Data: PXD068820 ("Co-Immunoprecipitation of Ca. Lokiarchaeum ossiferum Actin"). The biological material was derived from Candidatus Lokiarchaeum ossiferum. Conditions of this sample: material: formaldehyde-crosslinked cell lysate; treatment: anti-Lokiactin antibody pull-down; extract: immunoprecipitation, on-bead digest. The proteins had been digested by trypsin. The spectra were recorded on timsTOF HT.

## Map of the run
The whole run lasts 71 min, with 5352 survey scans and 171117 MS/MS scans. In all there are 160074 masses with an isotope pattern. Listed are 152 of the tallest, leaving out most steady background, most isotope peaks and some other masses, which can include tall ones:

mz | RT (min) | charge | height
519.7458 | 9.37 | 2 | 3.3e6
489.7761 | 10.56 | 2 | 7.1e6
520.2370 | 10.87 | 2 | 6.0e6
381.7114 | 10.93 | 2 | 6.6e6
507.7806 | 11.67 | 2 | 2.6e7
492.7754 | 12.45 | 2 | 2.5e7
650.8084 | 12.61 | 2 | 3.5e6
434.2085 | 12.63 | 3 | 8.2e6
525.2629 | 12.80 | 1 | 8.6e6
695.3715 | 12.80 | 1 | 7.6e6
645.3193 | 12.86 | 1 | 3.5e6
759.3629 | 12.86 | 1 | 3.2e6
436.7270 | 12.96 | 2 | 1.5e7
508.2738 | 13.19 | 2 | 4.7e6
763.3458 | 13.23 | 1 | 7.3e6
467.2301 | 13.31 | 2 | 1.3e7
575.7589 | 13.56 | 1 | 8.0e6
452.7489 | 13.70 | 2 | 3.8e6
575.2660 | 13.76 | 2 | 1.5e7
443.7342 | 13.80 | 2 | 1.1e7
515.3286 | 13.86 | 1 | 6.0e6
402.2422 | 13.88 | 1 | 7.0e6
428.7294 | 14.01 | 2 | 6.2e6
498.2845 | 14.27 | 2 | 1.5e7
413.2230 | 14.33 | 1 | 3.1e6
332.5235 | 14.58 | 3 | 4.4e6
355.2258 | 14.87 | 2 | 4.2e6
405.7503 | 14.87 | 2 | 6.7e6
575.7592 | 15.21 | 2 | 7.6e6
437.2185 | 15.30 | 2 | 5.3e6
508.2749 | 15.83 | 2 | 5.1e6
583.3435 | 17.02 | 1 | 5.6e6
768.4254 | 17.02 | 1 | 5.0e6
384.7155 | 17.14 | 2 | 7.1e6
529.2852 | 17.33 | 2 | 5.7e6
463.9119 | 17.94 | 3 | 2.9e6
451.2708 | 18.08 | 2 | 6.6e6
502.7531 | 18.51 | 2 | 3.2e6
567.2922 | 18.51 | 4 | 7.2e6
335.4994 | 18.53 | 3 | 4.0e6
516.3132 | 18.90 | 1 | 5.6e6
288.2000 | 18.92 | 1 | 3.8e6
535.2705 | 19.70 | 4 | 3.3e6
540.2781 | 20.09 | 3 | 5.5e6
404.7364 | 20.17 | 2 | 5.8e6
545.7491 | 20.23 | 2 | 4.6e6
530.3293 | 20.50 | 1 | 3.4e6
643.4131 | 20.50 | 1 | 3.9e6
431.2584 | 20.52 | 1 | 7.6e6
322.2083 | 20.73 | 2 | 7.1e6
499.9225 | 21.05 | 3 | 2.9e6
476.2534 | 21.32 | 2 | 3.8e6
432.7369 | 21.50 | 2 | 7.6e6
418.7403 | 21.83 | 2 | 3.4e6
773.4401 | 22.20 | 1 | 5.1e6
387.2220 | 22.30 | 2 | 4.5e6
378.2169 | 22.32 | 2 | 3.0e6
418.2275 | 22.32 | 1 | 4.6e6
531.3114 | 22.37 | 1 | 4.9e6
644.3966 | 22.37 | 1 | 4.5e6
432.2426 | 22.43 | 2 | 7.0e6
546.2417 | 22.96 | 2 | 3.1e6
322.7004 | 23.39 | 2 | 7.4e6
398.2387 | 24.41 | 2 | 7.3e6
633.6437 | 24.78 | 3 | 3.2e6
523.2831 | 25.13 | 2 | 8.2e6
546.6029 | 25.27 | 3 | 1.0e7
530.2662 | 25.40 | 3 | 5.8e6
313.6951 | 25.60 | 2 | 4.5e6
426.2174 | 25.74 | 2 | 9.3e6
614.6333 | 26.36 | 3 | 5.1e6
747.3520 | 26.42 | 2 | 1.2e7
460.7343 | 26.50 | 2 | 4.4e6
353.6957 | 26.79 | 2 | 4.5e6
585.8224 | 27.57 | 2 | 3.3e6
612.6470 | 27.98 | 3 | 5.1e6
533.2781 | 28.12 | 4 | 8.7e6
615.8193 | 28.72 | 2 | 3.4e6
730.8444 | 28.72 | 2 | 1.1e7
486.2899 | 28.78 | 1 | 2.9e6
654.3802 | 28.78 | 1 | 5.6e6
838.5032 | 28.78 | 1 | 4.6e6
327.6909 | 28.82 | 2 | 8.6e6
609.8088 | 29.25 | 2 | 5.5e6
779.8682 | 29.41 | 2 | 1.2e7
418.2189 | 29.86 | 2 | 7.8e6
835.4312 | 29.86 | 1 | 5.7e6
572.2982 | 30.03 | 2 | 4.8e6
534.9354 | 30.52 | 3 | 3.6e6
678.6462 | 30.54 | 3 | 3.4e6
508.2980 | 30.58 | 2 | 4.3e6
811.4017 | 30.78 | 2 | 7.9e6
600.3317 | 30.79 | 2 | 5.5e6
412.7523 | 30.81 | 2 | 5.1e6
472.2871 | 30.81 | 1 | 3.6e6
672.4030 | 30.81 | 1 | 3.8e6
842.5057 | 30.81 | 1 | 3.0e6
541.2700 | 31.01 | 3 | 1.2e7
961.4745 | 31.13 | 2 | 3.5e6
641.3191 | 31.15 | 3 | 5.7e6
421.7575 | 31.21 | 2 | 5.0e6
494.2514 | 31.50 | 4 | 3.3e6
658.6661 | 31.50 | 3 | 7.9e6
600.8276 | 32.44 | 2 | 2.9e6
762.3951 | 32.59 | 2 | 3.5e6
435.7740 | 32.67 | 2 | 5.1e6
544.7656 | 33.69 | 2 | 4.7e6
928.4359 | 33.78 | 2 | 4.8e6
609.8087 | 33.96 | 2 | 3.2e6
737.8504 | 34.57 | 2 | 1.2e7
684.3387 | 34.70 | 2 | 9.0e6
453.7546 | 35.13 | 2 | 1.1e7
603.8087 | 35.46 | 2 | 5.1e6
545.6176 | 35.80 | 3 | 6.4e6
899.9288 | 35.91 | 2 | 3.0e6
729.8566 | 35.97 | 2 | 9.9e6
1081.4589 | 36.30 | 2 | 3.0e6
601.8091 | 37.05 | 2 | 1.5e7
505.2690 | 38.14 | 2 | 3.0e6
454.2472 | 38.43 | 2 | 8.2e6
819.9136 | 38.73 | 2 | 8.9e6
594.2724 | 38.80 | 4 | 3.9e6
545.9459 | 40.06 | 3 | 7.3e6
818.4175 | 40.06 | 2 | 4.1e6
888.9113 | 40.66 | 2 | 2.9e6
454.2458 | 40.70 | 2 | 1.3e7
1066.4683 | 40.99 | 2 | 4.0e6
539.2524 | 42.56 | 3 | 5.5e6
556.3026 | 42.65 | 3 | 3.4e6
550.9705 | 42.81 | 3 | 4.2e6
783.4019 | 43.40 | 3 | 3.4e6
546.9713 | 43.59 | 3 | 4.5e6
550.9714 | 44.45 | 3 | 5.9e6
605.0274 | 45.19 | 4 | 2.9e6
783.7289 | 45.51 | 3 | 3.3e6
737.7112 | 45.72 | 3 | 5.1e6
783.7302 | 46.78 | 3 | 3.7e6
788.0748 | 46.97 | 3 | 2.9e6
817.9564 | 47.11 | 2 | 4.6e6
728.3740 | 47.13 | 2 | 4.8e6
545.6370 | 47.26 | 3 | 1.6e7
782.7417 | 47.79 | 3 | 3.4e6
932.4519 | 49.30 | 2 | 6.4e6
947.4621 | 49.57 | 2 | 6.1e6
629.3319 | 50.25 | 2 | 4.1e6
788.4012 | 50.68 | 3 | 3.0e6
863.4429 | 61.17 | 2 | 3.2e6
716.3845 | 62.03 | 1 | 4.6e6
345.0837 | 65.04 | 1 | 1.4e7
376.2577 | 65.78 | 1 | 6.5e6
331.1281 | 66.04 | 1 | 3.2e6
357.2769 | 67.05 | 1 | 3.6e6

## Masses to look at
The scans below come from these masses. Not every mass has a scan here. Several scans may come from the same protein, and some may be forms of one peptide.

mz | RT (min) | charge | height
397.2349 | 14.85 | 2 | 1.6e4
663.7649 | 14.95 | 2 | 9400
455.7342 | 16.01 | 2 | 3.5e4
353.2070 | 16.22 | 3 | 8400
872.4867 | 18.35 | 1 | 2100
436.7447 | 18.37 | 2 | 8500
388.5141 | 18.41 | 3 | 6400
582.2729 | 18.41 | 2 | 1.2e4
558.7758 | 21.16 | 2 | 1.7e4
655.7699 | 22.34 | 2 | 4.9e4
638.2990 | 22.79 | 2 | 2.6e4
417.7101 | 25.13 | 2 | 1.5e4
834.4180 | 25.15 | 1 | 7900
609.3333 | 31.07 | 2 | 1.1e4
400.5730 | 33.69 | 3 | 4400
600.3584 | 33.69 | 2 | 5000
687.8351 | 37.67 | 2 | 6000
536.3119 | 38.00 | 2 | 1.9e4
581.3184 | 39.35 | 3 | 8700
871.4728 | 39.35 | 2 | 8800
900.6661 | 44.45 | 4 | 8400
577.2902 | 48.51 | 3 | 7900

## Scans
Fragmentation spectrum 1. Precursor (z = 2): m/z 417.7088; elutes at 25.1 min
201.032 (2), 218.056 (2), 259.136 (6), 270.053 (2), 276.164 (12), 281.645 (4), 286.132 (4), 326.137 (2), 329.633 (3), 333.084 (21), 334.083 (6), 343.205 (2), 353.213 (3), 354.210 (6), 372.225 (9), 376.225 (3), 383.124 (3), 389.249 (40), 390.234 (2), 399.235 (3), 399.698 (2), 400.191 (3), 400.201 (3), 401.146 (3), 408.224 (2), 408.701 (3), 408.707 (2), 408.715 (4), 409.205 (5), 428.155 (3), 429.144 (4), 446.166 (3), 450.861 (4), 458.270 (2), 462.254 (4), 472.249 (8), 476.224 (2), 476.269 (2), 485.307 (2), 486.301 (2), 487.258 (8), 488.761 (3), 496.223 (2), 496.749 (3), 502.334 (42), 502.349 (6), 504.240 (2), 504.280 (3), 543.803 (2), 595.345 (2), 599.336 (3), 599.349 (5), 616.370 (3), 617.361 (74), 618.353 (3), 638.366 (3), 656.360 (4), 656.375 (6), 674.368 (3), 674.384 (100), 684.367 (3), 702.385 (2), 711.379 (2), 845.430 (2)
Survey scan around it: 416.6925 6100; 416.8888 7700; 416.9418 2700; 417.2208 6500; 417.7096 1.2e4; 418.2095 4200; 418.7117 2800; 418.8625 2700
Best match: C[Carbamidomethyl]GDLLTR
Reliability: 99%
Protein: Uncharacterized protein (NEF87_004536, A0ABY6HXJ6)
Peak annotations: 218.056 is b2; 259.136 is y2-NH3; 276.164 is y2; 333.084 is b3; 372.225 is y3-NH3; 389.249 is y3; 408.707 is precursor-H2O++; 409.205 is precursor-NH3++; 428.155 is b4-H2O; 446.166 is b4; 485.307 is y4-NH3; 502.334 is y4; 599.349 is y5-H2O; 617.361 is y5; 656.375 is y6-H2O; 674.384 is y6

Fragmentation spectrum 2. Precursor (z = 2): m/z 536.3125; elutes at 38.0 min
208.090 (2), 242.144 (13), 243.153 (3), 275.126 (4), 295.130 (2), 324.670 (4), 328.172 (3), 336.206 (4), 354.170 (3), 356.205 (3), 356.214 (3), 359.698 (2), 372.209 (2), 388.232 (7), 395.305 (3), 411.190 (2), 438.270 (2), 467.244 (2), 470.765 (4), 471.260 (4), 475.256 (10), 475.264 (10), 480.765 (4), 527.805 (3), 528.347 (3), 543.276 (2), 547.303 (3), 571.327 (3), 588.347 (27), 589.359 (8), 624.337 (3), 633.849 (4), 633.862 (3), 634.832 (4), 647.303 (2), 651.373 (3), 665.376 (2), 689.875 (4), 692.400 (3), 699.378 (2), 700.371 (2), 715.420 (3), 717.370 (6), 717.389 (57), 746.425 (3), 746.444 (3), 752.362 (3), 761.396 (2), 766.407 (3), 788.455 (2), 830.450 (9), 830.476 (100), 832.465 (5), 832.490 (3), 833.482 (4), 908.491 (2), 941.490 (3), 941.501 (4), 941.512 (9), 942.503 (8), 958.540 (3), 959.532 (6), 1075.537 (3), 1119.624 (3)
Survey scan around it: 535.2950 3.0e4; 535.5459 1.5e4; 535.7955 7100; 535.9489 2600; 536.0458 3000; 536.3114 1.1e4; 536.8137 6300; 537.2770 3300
Best match: IQIEISNVR
Reliability: 99%
Protein: Phosphoserine phosphatase (NEF87_004048, A0ABY6HWM6)
Peak annotations: 388.232 is y3; 470.765 is y8-H2O++; 471.260 is y8-NH3++; 475.264 is y4; 527.805 is precursor-NH3++; 571.327 is y5-NH3; 588.347 is y5; 699.378 is y6-H2O; 700.371 is y6-NH3; 717.389 is y6; 830.476 is y7; 941.501 is y8-NH3; 958.540 is y8

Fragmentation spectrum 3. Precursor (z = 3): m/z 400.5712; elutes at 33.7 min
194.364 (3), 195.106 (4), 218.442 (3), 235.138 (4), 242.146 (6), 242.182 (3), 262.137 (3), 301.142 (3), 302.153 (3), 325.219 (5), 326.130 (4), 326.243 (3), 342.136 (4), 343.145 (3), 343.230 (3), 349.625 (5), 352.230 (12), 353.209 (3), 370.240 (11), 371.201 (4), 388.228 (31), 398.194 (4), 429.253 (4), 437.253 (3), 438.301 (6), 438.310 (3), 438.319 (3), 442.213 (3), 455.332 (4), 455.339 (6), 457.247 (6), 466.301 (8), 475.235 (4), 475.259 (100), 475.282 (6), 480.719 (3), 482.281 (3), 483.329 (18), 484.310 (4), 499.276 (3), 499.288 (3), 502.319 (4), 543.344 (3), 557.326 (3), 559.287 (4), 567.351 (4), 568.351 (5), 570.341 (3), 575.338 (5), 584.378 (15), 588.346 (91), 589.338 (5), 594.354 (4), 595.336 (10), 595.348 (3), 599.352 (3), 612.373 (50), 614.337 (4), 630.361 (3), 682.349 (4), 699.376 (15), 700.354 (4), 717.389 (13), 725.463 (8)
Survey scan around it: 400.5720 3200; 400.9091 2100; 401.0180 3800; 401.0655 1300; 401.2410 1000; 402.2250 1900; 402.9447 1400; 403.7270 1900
Compared with scan 2, this peptide measures about 128.08 Da heavier. The peaks in common include that scan's y3, y4, y5 and y6.
Best match: KIQIEISNVR
Reliability: 99%
Protein: Phosphoserine phosphatase (NEF87_004048, A0ABY6HWM6)
Peak annotations: 242.182 is b2; 352.230 is b3-H2O; 370.240 is b3; 371.201 is y3-NH3; 388.228 is y3; 455.332 is a4; 457.247 is y4-H2O; 466.301 is b4-NH3; 475.259 is y4; 483.329 is b4; 570.341 is y5-H2O; 584.378 is a5; 588.346 is y5; 594.354 is b5-H2O; 595.348 is b5-NH3; 612.373 is b5; 699.376 is y6-H2O; 700.354 is y6-NH3; 717.389 is y6; 725.463 is b6

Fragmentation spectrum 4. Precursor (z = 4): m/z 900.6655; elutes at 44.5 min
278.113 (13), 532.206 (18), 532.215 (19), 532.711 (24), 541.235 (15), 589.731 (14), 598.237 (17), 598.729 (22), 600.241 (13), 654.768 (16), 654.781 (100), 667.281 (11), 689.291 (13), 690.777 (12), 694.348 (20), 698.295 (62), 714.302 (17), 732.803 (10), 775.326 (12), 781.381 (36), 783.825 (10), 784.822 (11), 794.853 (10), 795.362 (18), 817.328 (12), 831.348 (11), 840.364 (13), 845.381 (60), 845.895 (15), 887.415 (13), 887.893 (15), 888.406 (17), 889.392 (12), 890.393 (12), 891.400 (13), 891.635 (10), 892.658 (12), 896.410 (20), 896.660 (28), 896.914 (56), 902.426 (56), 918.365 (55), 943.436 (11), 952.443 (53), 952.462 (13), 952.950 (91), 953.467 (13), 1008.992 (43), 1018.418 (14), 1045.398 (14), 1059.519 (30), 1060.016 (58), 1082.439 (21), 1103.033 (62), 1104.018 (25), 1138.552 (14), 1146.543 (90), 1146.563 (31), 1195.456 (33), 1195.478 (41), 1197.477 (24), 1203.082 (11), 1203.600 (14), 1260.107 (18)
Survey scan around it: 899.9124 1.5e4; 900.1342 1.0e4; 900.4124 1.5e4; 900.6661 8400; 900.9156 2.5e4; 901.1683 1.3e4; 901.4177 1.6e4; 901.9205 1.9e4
Best match: TPQNSADCTYNLSSTLTLTSTQYNSHKEYTCK
Reliability: 90%
Peak annotations: 714.302 is b7; 794.853 is y13++; 795.362 is y13++ iso1; 817.328 is b8; 845.381 is y14++; 891.400 is y7-NH3; 896.410 is precursor-NH3++++; 896.660 is precursor-NH3++++ iso1; 896.914 is precursor-NH3++++ iso2; 918.365 is b9; 943.436 is y16-H2O++; 952.443 is y16++; 952.950 is y16++ iso1; 1008.992 is y17++; 1059.519 is y18++; 1060.016 is y18++ iso1; 1103.033 is y19++; 1146.543 is y20++; 1195.478 is b11; 1203.082 is y21++; 1260.107 is y22++

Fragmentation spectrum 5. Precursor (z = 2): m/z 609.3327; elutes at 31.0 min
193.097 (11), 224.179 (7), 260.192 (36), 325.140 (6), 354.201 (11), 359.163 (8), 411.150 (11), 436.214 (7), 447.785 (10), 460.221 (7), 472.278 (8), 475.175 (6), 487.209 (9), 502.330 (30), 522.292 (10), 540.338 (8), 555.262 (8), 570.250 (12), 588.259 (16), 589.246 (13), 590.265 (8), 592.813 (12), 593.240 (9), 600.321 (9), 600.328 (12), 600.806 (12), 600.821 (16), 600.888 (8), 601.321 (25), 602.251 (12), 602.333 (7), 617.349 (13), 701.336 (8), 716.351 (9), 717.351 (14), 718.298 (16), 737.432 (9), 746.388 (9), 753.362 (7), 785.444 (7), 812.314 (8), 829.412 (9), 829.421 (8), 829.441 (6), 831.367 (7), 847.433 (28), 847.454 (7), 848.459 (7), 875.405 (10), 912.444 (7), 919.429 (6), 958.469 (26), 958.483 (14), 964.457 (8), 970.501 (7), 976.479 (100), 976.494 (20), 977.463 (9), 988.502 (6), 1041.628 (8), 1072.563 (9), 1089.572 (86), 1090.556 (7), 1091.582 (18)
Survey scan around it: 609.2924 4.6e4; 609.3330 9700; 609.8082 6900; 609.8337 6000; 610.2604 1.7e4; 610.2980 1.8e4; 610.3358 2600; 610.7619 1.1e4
Best match: KIETEDLELK
Reliability: 99%
Protein: Phosphoserine phosphatase (NEF87_004048, A0ABY6HWM6)
Peak annotations: 224.179 is b2-H2O; 260.192 is y2; 354.201 is b3-NH3; 472.278 is b4; 502.330 is y4; 600.321 is y5-NH3; 600.328 is precursor-H2O++; 600.821 is precursor-NH3++; 601.321 is b5; 617.349 is y5; 716.351 is b6; 746.388 is y6; 829.421 is b7; 847.433 is y7; 958.469 is b8; 976.479 is y8; 1089.572 is y9

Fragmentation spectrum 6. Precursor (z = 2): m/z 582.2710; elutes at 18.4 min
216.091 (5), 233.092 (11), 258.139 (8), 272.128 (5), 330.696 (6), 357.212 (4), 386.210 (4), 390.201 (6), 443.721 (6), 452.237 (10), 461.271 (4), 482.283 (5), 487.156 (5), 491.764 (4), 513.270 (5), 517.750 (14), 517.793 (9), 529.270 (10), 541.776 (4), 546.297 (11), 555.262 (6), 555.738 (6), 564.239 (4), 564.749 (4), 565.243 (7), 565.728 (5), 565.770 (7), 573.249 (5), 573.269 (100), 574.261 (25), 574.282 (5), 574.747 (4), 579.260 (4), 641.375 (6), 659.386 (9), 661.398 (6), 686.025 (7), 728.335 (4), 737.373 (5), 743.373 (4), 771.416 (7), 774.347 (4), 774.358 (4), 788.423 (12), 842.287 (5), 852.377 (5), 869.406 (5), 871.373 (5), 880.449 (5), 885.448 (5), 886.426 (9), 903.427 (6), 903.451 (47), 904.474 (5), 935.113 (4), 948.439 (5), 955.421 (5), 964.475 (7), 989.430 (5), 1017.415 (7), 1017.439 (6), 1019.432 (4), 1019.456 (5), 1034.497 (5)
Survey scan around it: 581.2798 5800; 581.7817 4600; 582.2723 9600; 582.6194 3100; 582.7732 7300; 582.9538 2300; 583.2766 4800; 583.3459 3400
Best match: EMDELRNEK
Reliability: 99%
Protein: Phosphoserine phosphatase (NEF87_004048, A0ABY6HWM6)
Peak annotations: 233.092 is a2; 386.210 is y6-NH3++; 390.201 is y3; 443.721 is y7-NH3++; 452.237 is y7++; 487.156 is b4-H2O; 517.750 is y8++; 529.270 is y4-NH3; 546.297 is y4; 573.269 is precursor-H2O++; 641.375 is y5-H2O; 659.386 is y5; 774.347 is b6; 788.423 is y6; 871.373 is b7-NH3; 885.448 is y7-H2O; 886.426 is y7-NH3; 903.451 is y7; 1017.439 is b8; 1034.497 is y8

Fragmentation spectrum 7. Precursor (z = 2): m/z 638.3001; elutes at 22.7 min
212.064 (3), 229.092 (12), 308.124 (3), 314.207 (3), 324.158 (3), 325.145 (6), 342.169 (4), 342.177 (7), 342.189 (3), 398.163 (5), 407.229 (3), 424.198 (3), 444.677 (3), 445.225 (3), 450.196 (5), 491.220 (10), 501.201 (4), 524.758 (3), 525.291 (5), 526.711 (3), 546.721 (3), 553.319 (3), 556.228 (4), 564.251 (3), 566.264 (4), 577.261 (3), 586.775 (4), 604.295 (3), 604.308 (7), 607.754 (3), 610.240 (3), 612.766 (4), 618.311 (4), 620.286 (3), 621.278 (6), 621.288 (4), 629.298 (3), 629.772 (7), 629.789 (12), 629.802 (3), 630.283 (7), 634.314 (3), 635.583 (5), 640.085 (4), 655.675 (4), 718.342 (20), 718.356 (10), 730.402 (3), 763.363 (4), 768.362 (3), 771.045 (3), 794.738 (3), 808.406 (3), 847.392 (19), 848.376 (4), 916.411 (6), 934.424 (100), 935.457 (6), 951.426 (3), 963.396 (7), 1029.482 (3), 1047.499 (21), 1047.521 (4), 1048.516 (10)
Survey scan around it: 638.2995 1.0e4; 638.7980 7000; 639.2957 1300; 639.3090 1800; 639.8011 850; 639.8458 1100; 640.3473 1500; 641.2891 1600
Best match: NNISENLNDSR
Reliability: 99%
Protein: Phosphoserine phosphatase (NEF87_004048, A0ABY6HWM6)
Peak annotations: 212.064 is b2-NH3; 229.092 is b2; 325.145 is b3-NH3; 342.177 is b3; 424.198 is y7++; 491.220 is y4; 604.308 is y5; 629.298 is precursor-H2O++; 629.789 is precursor-NH3++; 629.802 is precursor-H2O++ iso1; 718.342 is y6; 768.362 is b7-NH3; 847.392 is y7; 916.411 is y8-H2O; 934.424 is y8; 1029.482 is y9-H2O; 1047.499 is y9

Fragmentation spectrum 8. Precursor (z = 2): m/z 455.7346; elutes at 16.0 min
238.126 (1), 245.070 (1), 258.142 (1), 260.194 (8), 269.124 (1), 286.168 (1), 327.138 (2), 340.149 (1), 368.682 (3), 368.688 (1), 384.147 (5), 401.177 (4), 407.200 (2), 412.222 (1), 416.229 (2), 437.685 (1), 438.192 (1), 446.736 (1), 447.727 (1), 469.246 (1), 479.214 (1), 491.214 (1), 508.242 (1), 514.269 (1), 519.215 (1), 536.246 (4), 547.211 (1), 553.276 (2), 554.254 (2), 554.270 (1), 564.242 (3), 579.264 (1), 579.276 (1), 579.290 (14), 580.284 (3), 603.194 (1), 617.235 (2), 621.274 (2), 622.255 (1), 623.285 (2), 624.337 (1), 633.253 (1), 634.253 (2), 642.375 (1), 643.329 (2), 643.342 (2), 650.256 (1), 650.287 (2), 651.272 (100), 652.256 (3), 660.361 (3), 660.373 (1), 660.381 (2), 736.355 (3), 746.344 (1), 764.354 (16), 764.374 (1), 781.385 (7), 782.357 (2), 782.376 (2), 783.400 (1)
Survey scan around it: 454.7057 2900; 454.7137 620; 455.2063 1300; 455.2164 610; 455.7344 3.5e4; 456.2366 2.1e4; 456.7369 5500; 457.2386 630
Best match: SYREDLK
Reliability: 95%
Protein: Phosphoserine phosphatase (NEF87_004048, A0ABY6HWM6)
Peak annotations: 260.194 is y2; 401.177 is RED internal; 407.200 is b3; 412.222 is y6++; 446.736 is precursor-H2O++; 519.215 is b4-NH3; 536.246 is b4; 564.242 is YRED internal; 633.253 is b5-H2O; 634.253 is b5-NH3; 643.342 is y5-NH3; 651.272 is b5; 660.373 is y5; 746.344 is b6-H2O; 764.354 is b6

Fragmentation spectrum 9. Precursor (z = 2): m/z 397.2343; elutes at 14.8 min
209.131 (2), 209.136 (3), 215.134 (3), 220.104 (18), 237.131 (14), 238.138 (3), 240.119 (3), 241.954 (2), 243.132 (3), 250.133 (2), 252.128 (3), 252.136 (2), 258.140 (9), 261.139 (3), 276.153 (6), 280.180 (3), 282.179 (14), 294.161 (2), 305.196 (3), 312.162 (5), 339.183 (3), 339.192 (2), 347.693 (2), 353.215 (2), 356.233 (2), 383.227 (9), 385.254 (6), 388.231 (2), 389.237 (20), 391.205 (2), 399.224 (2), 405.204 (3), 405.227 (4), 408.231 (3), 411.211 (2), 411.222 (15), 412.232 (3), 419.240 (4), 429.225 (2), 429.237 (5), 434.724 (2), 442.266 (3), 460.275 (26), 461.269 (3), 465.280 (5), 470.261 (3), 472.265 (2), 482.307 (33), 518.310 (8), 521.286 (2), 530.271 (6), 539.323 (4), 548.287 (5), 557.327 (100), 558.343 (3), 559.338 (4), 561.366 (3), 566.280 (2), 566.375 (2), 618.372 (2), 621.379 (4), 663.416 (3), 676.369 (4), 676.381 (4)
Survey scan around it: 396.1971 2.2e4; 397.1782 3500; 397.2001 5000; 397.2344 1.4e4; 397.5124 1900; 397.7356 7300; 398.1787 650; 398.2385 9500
Best match: VHPALEK
Reliability: 99%
Protein: Uncharacterized protein (NEF87_004536, A0ABY6HXJ6)
Peak annotations: 209.136 is a2; 237.131 is b2; 243.132 is LE internal; 258.140 is y2-H2O; 276.153 is y2; 282.179 is PAL internal; 339.183 is y6-NH3++; 347.693 is y6++; 388.231 is precursor-H2O++; 389.237 is y3; 405.227 is b4; 411.222 is PALE internal; 419.240 is HPAL internal; 442.266 is y4-H2O; 460.275 is y4; 518.310 is b5; 539.323 is y5-H2O; 557.327 is y5; 676.381 is y6-H2O

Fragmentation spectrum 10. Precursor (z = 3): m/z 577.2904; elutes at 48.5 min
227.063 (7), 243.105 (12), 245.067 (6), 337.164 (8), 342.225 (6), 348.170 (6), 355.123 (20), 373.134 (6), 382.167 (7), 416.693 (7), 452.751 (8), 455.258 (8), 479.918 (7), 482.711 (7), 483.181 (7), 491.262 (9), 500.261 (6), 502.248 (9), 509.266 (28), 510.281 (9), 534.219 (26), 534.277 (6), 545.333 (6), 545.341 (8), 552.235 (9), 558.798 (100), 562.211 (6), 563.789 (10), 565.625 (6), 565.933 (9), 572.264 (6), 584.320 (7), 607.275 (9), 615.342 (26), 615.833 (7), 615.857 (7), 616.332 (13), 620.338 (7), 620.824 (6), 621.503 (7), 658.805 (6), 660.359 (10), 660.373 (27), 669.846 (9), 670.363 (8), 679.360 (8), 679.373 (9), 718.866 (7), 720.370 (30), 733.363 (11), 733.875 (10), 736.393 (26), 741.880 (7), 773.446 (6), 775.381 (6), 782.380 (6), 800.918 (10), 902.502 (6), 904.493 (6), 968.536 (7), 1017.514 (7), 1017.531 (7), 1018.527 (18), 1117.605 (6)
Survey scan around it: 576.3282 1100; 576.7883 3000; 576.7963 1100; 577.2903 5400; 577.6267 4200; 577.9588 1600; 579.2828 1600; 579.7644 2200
Best match: EENQIVDEIDKLER
Reliability: 99%
Protein: Phosphoserine phosphatase (NEF87_004048, A0ABY6HWM6)
Peak annotations: 355.123 is b3-H2O; 373.134 is b3; 483.181 is b4-H2O; 491.262 is y12+++; 500.261 is y8-H2O++; 509.266 is y8++; 534.277 is y13+++; 545.341 is y4; 558.798 is y9++; 615.342 is y10++; 660.373 is y5; 670.363 is y11-H2O++; 679.373 is y11++; 736.393 is y12++; 773.446 is y6; 800.918 is y13++; 902.502 is y7; 1017.514 is y8

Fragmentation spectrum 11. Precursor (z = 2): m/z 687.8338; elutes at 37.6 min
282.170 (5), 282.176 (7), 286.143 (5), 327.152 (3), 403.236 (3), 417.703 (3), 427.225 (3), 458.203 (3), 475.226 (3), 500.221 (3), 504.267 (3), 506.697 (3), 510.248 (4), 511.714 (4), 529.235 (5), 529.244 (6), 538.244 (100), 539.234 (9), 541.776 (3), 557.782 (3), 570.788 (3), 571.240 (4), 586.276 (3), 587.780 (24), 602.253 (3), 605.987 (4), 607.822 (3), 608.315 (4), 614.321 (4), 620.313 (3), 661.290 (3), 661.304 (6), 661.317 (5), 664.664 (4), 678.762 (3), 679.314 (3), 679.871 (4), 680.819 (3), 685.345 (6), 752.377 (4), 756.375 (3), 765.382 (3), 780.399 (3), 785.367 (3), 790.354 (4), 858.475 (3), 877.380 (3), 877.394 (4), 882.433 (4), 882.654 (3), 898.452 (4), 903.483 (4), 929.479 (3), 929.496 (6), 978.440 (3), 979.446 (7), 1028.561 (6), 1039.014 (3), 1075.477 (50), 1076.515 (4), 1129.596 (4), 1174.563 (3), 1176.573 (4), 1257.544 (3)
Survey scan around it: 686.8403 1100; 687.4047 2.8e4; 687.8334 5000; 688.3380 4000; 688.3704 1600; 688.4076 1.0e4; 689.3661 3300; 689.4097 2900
Best match: LSVPTSEWQRGD
Reliability: 99%
Peak annotations: 282.176 is b3-H2O; 286.143 is PTS internal; 458.203 is y4-NH3; 475.226 is y4; 529.235 is y9-H2O++; 538.244 is y9++; 587.780 is y10++; 661.304 is y5; 679.314 is precursor-NH3++; 790.354 is y6; 877.380 is y7; 882.433 is b8-H2O; 978.440 is y8; 1075.477 is y9; 1174.563 is y10

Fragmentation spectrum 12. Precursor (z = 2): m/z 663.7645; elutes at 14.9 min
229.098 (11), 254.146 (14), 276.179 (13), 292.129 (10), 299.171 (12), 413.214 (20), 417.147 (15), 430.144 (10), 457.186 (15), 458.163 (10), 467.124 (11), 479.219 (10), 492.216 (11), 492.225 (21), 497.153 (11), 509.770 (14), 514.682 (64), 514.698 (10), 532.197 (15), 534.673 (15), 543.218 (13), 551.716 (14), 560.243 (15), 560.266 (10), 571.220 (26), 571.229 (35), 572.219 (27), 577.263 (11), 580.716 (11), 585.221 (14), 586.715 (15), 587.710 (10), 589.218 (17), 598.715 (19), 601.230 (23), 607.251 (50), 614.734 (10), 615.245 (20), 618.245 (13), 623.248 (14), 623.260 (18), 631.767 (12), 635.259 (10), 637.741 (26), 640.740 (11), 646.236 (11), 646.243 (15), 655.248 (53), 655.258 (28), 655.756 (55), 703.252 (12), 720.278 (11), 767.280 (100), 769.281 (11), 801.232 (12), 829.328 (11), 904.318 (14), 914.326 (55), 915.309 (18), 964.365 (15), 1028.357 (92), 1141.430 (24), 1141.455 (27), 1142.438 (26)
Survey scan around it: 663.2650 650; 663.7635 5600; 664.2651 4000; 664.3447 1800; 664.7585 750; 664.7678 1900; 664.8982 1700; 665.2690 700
Best match: GQLNM[Oxidation]C[Carbamidomethyl]DGC[Carbamidomethyl]GAK
Reliability: 99%
Protein: Uncharacterized protein (NEF87_004536, A0ABY6HXJ6)
Peak annotations: 299.171 is b3; 413.214 is b4; 492.225 is y5; 514.682 is y9++; 543.218 is b5-NH3; 560.243 is b5; 571.229 is y10++; 607.251 is y6; 631.767 is precursor-CH4SO++; 635.259 is y11++; 655.248 is precursor-NH3++; 655.756 is precursor-NH3++ iso1; 703.252 is b6-NH3; 720.278 is b6; 767.280 is y7; 914.326 is y8; 964.365 is y9-CH4SO; 1028.357 is y9; 1141.455 is y10

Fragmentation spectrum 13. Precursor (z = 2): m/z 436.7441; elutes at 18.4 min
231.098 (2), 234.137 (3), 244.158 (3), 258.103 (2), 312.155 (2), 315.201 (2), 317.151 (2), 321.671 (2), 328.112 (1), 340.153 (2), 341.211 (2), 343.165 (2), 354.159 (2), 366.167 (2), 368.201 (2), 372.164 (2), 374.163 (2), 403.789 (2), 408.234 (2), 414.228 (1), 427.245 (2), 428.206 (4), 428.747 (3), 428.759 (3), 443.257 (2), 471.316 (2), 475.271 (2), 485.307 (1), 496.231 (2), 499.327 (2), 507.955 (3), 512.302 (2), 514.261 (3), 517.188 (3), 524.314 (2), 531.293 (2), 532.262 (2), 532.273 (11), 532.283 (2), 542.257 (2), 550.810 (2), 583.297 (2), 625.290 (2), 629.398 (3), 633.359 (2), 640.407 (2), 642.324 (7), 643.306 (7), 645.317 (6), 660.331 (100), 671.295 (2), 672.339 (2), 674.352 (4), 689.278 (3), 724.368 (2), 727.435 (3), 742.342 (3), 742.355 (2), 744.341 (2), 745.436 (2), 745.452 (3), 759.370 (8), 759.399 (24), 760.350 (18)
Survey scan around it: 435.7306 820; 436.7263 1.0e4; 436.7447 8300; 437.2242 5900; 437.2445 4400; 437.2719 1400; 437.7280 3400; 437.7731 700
Best match: IVQEVER
Reliability: 90%
Protein: Phosphoserine phosphatase (NEF87_004048, A0ABY6HWM6)
Peak annotations: 514.261 is y4-H2O; 532.273 is y4; 642.324 is y5-H2O; 643.306 is y5-NH3; 660.331 is y5; 759.399 is y6

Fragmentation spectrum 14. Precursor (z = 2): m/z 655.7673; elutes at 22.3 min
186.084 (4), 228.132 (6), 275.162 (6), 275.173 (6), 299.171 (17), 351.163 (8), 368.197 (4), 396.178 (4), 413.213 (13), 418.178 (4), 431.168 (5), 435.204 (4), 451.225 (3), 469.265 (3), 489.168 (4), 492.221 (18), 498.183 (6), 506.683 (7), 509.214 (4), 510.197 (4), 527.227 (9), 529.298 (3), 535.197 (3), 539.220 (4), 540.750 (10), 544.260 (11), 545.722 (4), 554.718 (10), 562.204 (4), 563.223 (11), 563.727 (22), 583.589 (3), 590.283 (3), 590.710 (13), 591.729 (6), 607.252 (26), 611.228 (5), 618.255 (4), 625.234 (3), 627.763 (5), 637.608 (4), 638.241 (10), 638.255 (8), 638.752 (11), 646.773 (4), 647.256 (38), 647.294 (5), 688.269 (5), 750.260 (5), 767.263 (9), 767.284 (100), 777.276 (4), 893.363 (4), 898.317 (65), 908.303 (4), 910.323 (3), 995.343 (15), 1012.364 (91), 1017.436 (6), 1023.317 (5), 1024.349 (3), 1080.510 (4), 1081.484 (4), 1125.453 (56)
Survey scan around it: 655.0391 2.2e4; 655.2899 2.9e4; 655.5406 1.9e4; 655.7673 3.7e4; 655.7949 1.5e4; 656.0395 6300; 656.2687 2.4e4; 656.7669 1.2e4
Against scan 12, this peptide measures about 15.99 Da lighter. Recurring here: that scan's b3, b4, y5, y6 and y7. Shifted by that mass, divided by the ion's charge: scan 12's b5 to 544.260, y8 to 898.317, y9 to 1012.364, y9++ to 506.683, y10 to 1125.453.
Best match: GQLNMC[Carbamidomethyl]DGC[Carbamidomethyl]GAK
Reliability: 99%
Protein: Uncharacterized protein (NEF87_004536, A0ABY6HXJ6)
Peak annotations: 228.132 is LN internal; 275.173 is y3; 299.171 is b3; 413.213 is b4; 418.178 is y4-NH3; 435.204 is y4; 492.221 is y5; 506.683 is y9++; 527.227 is b5-NH3; 544.260 is b5; 554.718 is y10-NH3++; 563.223 is y10++; 607.252 is y6; 618.255 is y11-H2O++; 646.773 is precursor-H2O++; 647.256 is precursor-NH3++; 750.260 is y7-NH3; 767.284 is y7; 898.317 is y8; 995.343 is y9-NH3; 1012.364 is y9; 1125.453 is y10

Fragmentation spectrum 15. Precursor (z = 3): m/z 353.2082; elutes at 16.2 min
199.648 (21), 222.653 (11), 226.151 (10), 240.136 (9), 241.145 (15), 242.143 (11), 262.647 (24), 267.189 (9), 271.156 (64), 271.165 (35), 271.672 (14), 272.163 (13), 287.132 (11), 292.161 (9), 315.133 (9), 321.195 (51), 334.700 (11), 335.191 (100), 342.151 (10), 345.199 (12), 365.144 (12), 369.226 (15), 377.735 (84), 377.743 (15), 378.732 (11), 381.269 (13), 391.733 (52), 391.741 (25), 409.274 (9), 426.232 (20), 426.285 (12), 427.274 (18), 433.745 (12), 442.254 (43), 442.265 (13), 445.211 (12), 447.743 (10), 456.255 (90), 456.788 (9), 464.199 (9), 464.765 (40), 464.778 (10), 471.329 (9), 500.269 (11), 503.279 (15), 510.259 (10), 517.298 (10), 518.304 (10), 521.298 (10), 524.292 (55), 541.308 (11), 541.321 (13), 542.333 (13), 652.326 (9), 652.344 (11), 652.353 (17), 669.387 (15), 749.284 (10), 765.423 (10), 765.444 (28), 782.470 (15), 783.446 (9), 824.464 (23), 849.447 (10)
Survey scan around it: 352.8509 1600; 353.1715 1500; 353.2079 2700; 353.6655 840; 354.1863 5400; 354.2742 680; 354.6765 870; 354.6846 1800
Best match: RRIDQLEK
Reliability: 55%
Protein: Phosphoserine phosphatase (NEF87_004048, A0ABY6HWM6), if the peptide is right
Peak annotations: 262.647 is b4-NH3++; 271.165 is b4++; 335.191 is b5++; 391.733 is b6++; 409.274 is b3-NH3; 426.285 is b3; 442.254 is y7-H2O++; 447.743 is b7-NH3++; 456.255 is b7++; 500.269 is y4-NH3; 517.298 is y4; 524.292 is b4-NH3; 541.321 is b4; 652.353 is b5-NH3; 669.387 is b5; 765.444 is b6-NH3; 782.470 is b6

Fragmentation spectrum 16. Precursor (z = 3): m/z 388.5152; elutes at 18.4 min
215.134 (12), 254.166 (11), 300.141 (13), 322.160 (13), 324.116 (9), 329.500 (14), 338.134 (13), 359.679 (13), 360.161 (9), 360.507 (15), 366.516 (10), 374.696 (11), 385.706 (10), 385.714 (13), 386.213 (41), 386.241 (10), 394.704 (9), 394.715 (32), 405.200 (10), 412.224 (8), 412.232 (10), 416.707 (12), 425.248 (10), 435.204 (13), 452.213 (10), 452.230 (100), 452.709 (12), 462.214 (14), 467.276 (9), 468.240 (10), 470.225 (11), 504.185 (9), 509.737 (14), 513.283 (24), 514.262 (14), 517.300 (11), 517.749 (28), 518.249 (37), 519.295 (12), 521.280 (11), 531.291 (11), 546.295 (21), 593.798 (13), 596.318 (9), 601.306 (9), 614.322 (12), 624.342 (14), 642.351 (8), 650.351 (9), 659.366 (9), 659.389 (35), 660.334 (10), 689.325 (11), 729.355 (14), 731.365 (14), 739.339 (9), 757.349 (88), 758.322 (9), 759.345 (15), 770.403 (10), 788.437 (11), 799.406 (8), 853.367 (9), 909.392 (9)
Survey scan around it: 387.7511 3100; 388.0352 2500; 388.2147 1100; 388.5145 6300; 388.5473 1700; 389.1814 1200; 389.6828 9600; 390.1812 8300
Same neutral mass as scan 6, in a different charge state and at about the same time. Recurring here: scan 6's y4, y5, y6, y7++ and y8++.
Best match: EMDELRNEK
Reliability: 98%
Protein: Phosphoserine phosphatase (NEF87_004048, A0ABY6HWM6)
Peak annotations: 385.714 is y6-H2O++; 394.715 is y6++; 452.230 is y7++; 514.262 is DELR internal; 517.749 is y8++; 546.295 is y4; 642.351 is y5-NH3; 659.389 is y5; 770.403 is y6-H2O; 788.437 is y6

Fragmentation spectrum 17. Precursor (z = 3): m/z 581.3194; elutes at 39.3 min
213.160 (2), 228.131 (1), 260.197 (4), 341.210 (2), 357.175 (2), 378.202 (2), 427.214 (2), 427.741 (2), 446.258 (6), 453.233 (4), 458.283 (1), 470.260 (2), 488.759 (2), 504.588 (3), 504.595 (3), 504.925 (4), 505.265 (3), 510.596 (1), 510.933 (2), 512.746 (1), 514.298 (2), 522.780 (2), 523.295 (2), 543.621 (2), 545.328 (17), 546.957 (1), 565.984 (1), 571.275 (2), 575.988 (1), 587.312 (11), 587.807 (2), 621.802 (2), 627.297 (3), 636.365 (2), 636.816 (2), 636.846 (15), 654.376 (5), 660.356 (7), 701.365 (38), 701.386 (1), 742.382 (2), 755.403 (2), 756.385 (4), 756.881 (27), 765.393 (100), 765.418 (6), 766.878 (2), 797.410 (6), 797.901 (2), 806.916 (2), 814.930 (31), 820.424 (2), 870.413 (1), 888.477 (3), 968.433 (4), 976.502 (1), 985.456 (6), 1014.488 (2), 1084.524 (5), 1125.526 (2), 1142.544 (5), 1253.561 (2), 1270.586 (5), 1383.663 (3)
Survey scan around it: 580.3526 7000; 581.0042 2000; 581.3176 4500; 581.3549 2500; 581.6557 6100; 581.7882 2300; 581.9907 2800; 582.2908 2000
Best match: IVQEVERIDDVGELK
Reliability: 99%
Protein: Phosphoserine phosphatase (NEF87_004048, A0ABY6HWM6)
Peak annotations: 213.160 is b2; 260.197 is y2; 357.175 is VQE internal; 427.741 is b7++; 446.258 is y4; 453.233 is b4-NH3; 470.260 is b4; 510.596 is y13+++; 510.933 is y13+++ iso1; 522.780 is y9++; 543.621 is y14+++; 545.328 is y5; 587.312 is y10++; 636.846 is y11++; 660.356 is y6; 701.365 is y12++; 756.385 is y13-H2O++; 756.881 is y13-NH3++; 765.393 is y13++; 814.930 is y14++; 888.477 is y8

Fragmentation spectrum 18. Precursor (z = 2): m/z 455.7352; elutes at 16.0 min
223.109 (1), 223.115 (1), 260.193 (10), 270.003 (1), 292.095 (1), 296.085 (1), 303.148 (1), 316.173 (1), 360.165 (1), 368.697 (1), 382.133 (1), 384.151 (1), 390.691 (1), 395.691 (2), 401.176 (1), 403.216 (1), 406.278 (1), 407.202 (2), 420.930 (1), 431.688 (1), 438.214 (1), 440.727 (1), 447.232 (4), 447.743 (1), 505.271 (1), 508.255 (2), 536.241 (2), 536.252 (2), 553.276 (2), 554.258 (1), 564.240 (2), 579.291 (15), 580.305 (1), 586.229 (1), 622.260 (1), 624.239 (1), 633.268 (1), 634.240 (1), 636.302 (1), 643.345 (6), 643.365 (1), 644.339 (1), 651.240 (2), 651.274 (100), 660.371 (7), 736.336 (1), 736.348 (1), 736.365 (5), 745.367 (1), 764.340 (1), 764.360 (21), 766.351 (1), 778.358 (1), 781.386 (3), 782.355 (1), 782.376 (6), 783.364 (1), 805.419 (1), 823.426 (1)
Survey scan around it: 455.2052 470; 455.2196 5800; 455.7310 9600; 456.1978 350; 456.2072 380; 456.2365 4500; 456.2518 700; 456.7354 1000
The same precursor as scan 8 and at about the same time. Shared peaks include scan 8's b3, b4, b5, b6, y2 and y5.
Best match: SYREDLK
Reliability: 99%
Protein: Phosphoserine phosphatase (NEF87_004048, A0ABY6HWM6)
Peak annotations: 223.109 is a2; 260.193 is y2; 401.176 is RED internal; 403.216 is y6-H2O++; 407.202 is b3; 508.255 is a4; 536.252 is b4; 564.240 is YRED internal; 633.268 is b5-H2O; 634.240 is b5-NH3; 643.345 is y5-NH3; 651.274 is b5; 660.371 is y5; 736.365 is a6; 764.360 is b6; 805.419 is y6-H2O; 823.426 is y6

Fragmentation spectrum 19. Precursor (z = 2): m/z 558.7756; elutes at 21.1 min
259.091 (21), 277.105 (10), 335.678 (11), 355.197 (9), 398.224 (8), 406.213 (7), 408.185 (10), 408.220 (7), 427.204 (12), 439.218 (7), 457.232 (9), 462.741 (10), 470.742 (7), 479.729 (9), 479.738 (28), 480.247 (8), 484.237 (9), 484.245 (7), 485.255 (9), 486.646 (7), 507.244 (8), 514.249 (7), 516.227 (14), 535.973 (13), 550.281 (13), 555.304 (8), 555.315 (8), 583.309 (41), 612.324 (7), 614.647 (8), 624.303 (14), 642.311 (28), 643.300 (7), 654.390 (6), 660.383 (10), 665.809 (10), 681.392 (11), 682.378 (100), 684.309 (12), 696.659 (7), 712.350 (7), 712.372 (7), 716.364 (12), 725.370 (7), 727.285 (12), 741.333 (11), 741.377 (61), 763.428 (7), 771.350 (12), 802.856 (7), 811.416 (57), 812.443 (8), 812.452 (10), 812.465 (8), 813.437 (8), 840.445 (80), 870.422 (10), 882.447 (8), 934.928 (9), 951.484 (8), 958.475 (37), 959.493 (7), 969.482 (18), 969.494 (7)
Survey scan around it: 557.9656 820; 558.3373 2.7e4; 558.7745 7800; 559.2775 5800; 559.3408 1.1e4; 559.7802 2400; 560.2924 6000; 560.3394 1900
Best match: SAPKEEVVEE
Reliability: 99%
Protein: 30S ribosomal protein S4 (NEF87_004553, A0ABY6HXL4)
Peak annotations: 259.091 is y2-H2O; 277.105 is y2; 355.197 is PKE internal; 457.232 is y4-H2O; 470.742 is y8-H2O++; 479.738 is y8++; 484.245 is PKEE internal; 485.255 is b9++; 583.309 is PKEEV internal; 624.303 is b6-H2O; 642.311 is b6; 682.378 is PKEEVV internal; 741.377 is b7; 812.452 is a8; 840.445 is b8; 951.484 is b9-H2O; 958.475 is y8; 969.494 is b9

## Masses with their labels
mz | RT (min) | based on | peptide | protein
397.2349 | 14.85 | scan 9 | VHPALEK | Uncharacterized protein (A0ABY6HXJ6)
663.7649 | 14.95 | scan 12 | GQLNM[Oxidation]C[Carbamidomethyl]DGC[Carbamidomethyl]GAK | Uncharacterized protein (A0ABY6HXJ6)
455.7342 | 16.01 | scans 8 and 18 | SYREDLK | Phosphoserine phosphatase (A0ABY6HWM6)
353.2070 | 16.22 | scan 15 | RRIDQLEK (uncertain) | Phosphoserine phosphatase (A0ABY6HWM6), if the peptide is right
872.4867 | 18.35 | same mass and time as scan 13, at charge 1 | IVQEVER | Phosphoserine phosphatase (A0ABY6HWM6)
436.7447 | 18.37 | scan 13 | IVQEVER | Phosphoserine phosphatase (A0ABY6HWM6)
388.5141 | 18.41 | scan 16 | EMDELRNEK | Phosphoserine phosphatase (A0ABY6HWM6)
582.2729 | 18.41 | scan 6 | EMDELRNEK | Phosphoserine phosphatase (A0ABY6HWM6)
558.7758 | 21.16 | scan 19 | SAPKEEVVEE | 30S ribosomal protein S4 (A0ABY6HXL4)
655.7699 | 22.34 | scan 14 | GQLNMC[Carbamidomethyl]DGC[Carbamidomethyl]GAK | Uncharacterized protein (A0ABY6HXJ6)
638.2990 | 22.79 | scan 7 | NNISENLNDSR | Phosphoserine phosphatase (A0ABY6HWM6)
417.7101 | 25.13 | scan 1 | C[Carbamidomethyl]GDLLTR | Uncharacterized protein (A0ABY6HXJ6)
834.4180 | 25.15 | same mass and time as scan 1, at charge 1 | C[Carbamidomethyl]GDLLTR | Uncharacterized protein (A0ABY6HXJ6)
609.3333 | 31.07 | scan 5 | KIETEDLELK | Phosphoserine phosphatase (A0ABY6HWM6)
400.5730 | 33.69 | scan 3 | KIQIEISNVR | Phosphoserine phosphatase (A0ABY6HWM6)
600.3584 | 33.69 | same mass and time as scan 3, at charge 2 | KIQIEISNVR | Phosphoserine phosphatase (A0ABY6HWM6)
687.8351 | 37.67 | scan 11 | LSVPTSEWQRGD | -
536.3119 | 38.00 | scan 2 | IQIEISNVR | Phosphoserine phosphatase (A0ABY6HWM6)
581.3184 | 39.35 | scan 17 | IVQEVERIDDVGELK | Phosphoserine phosphatase (A0ABY6HWM6)
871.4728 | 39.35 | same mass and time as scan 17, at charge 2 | IVQEVERIDDVGELK | Phosphoserine phosphatase (A0ABY6HWM6)
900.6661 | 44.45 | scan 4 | TPQNSADCTYNLSSTLTLTSTQYNSHKEYTCK | -
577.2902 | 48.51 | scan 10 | EENQIVDEIDKLER | Phosphoserine phosphatase (A0ABY6HWM6)

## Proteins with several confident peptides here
- Scans 1, 9, 12 and 14: 3 peptides of Uncharacterized protein (NEF87_004536, A0ABY6HXJ6). These scans cover residues 32-43 and 50-63 of its 89 residues.
- Scans 2, 3, 5, 6, 7, 8, 10, 13, 16, 17 and 18: 9 peptides of Phosphoserine phosphatase (NEF87_004048, A0ABY6HWM6). These scans cover residues 113-127, 146-155, 180-190, 229-252, 276-282 and 308-316 of its 401 residues. Scan 15 may belong here too.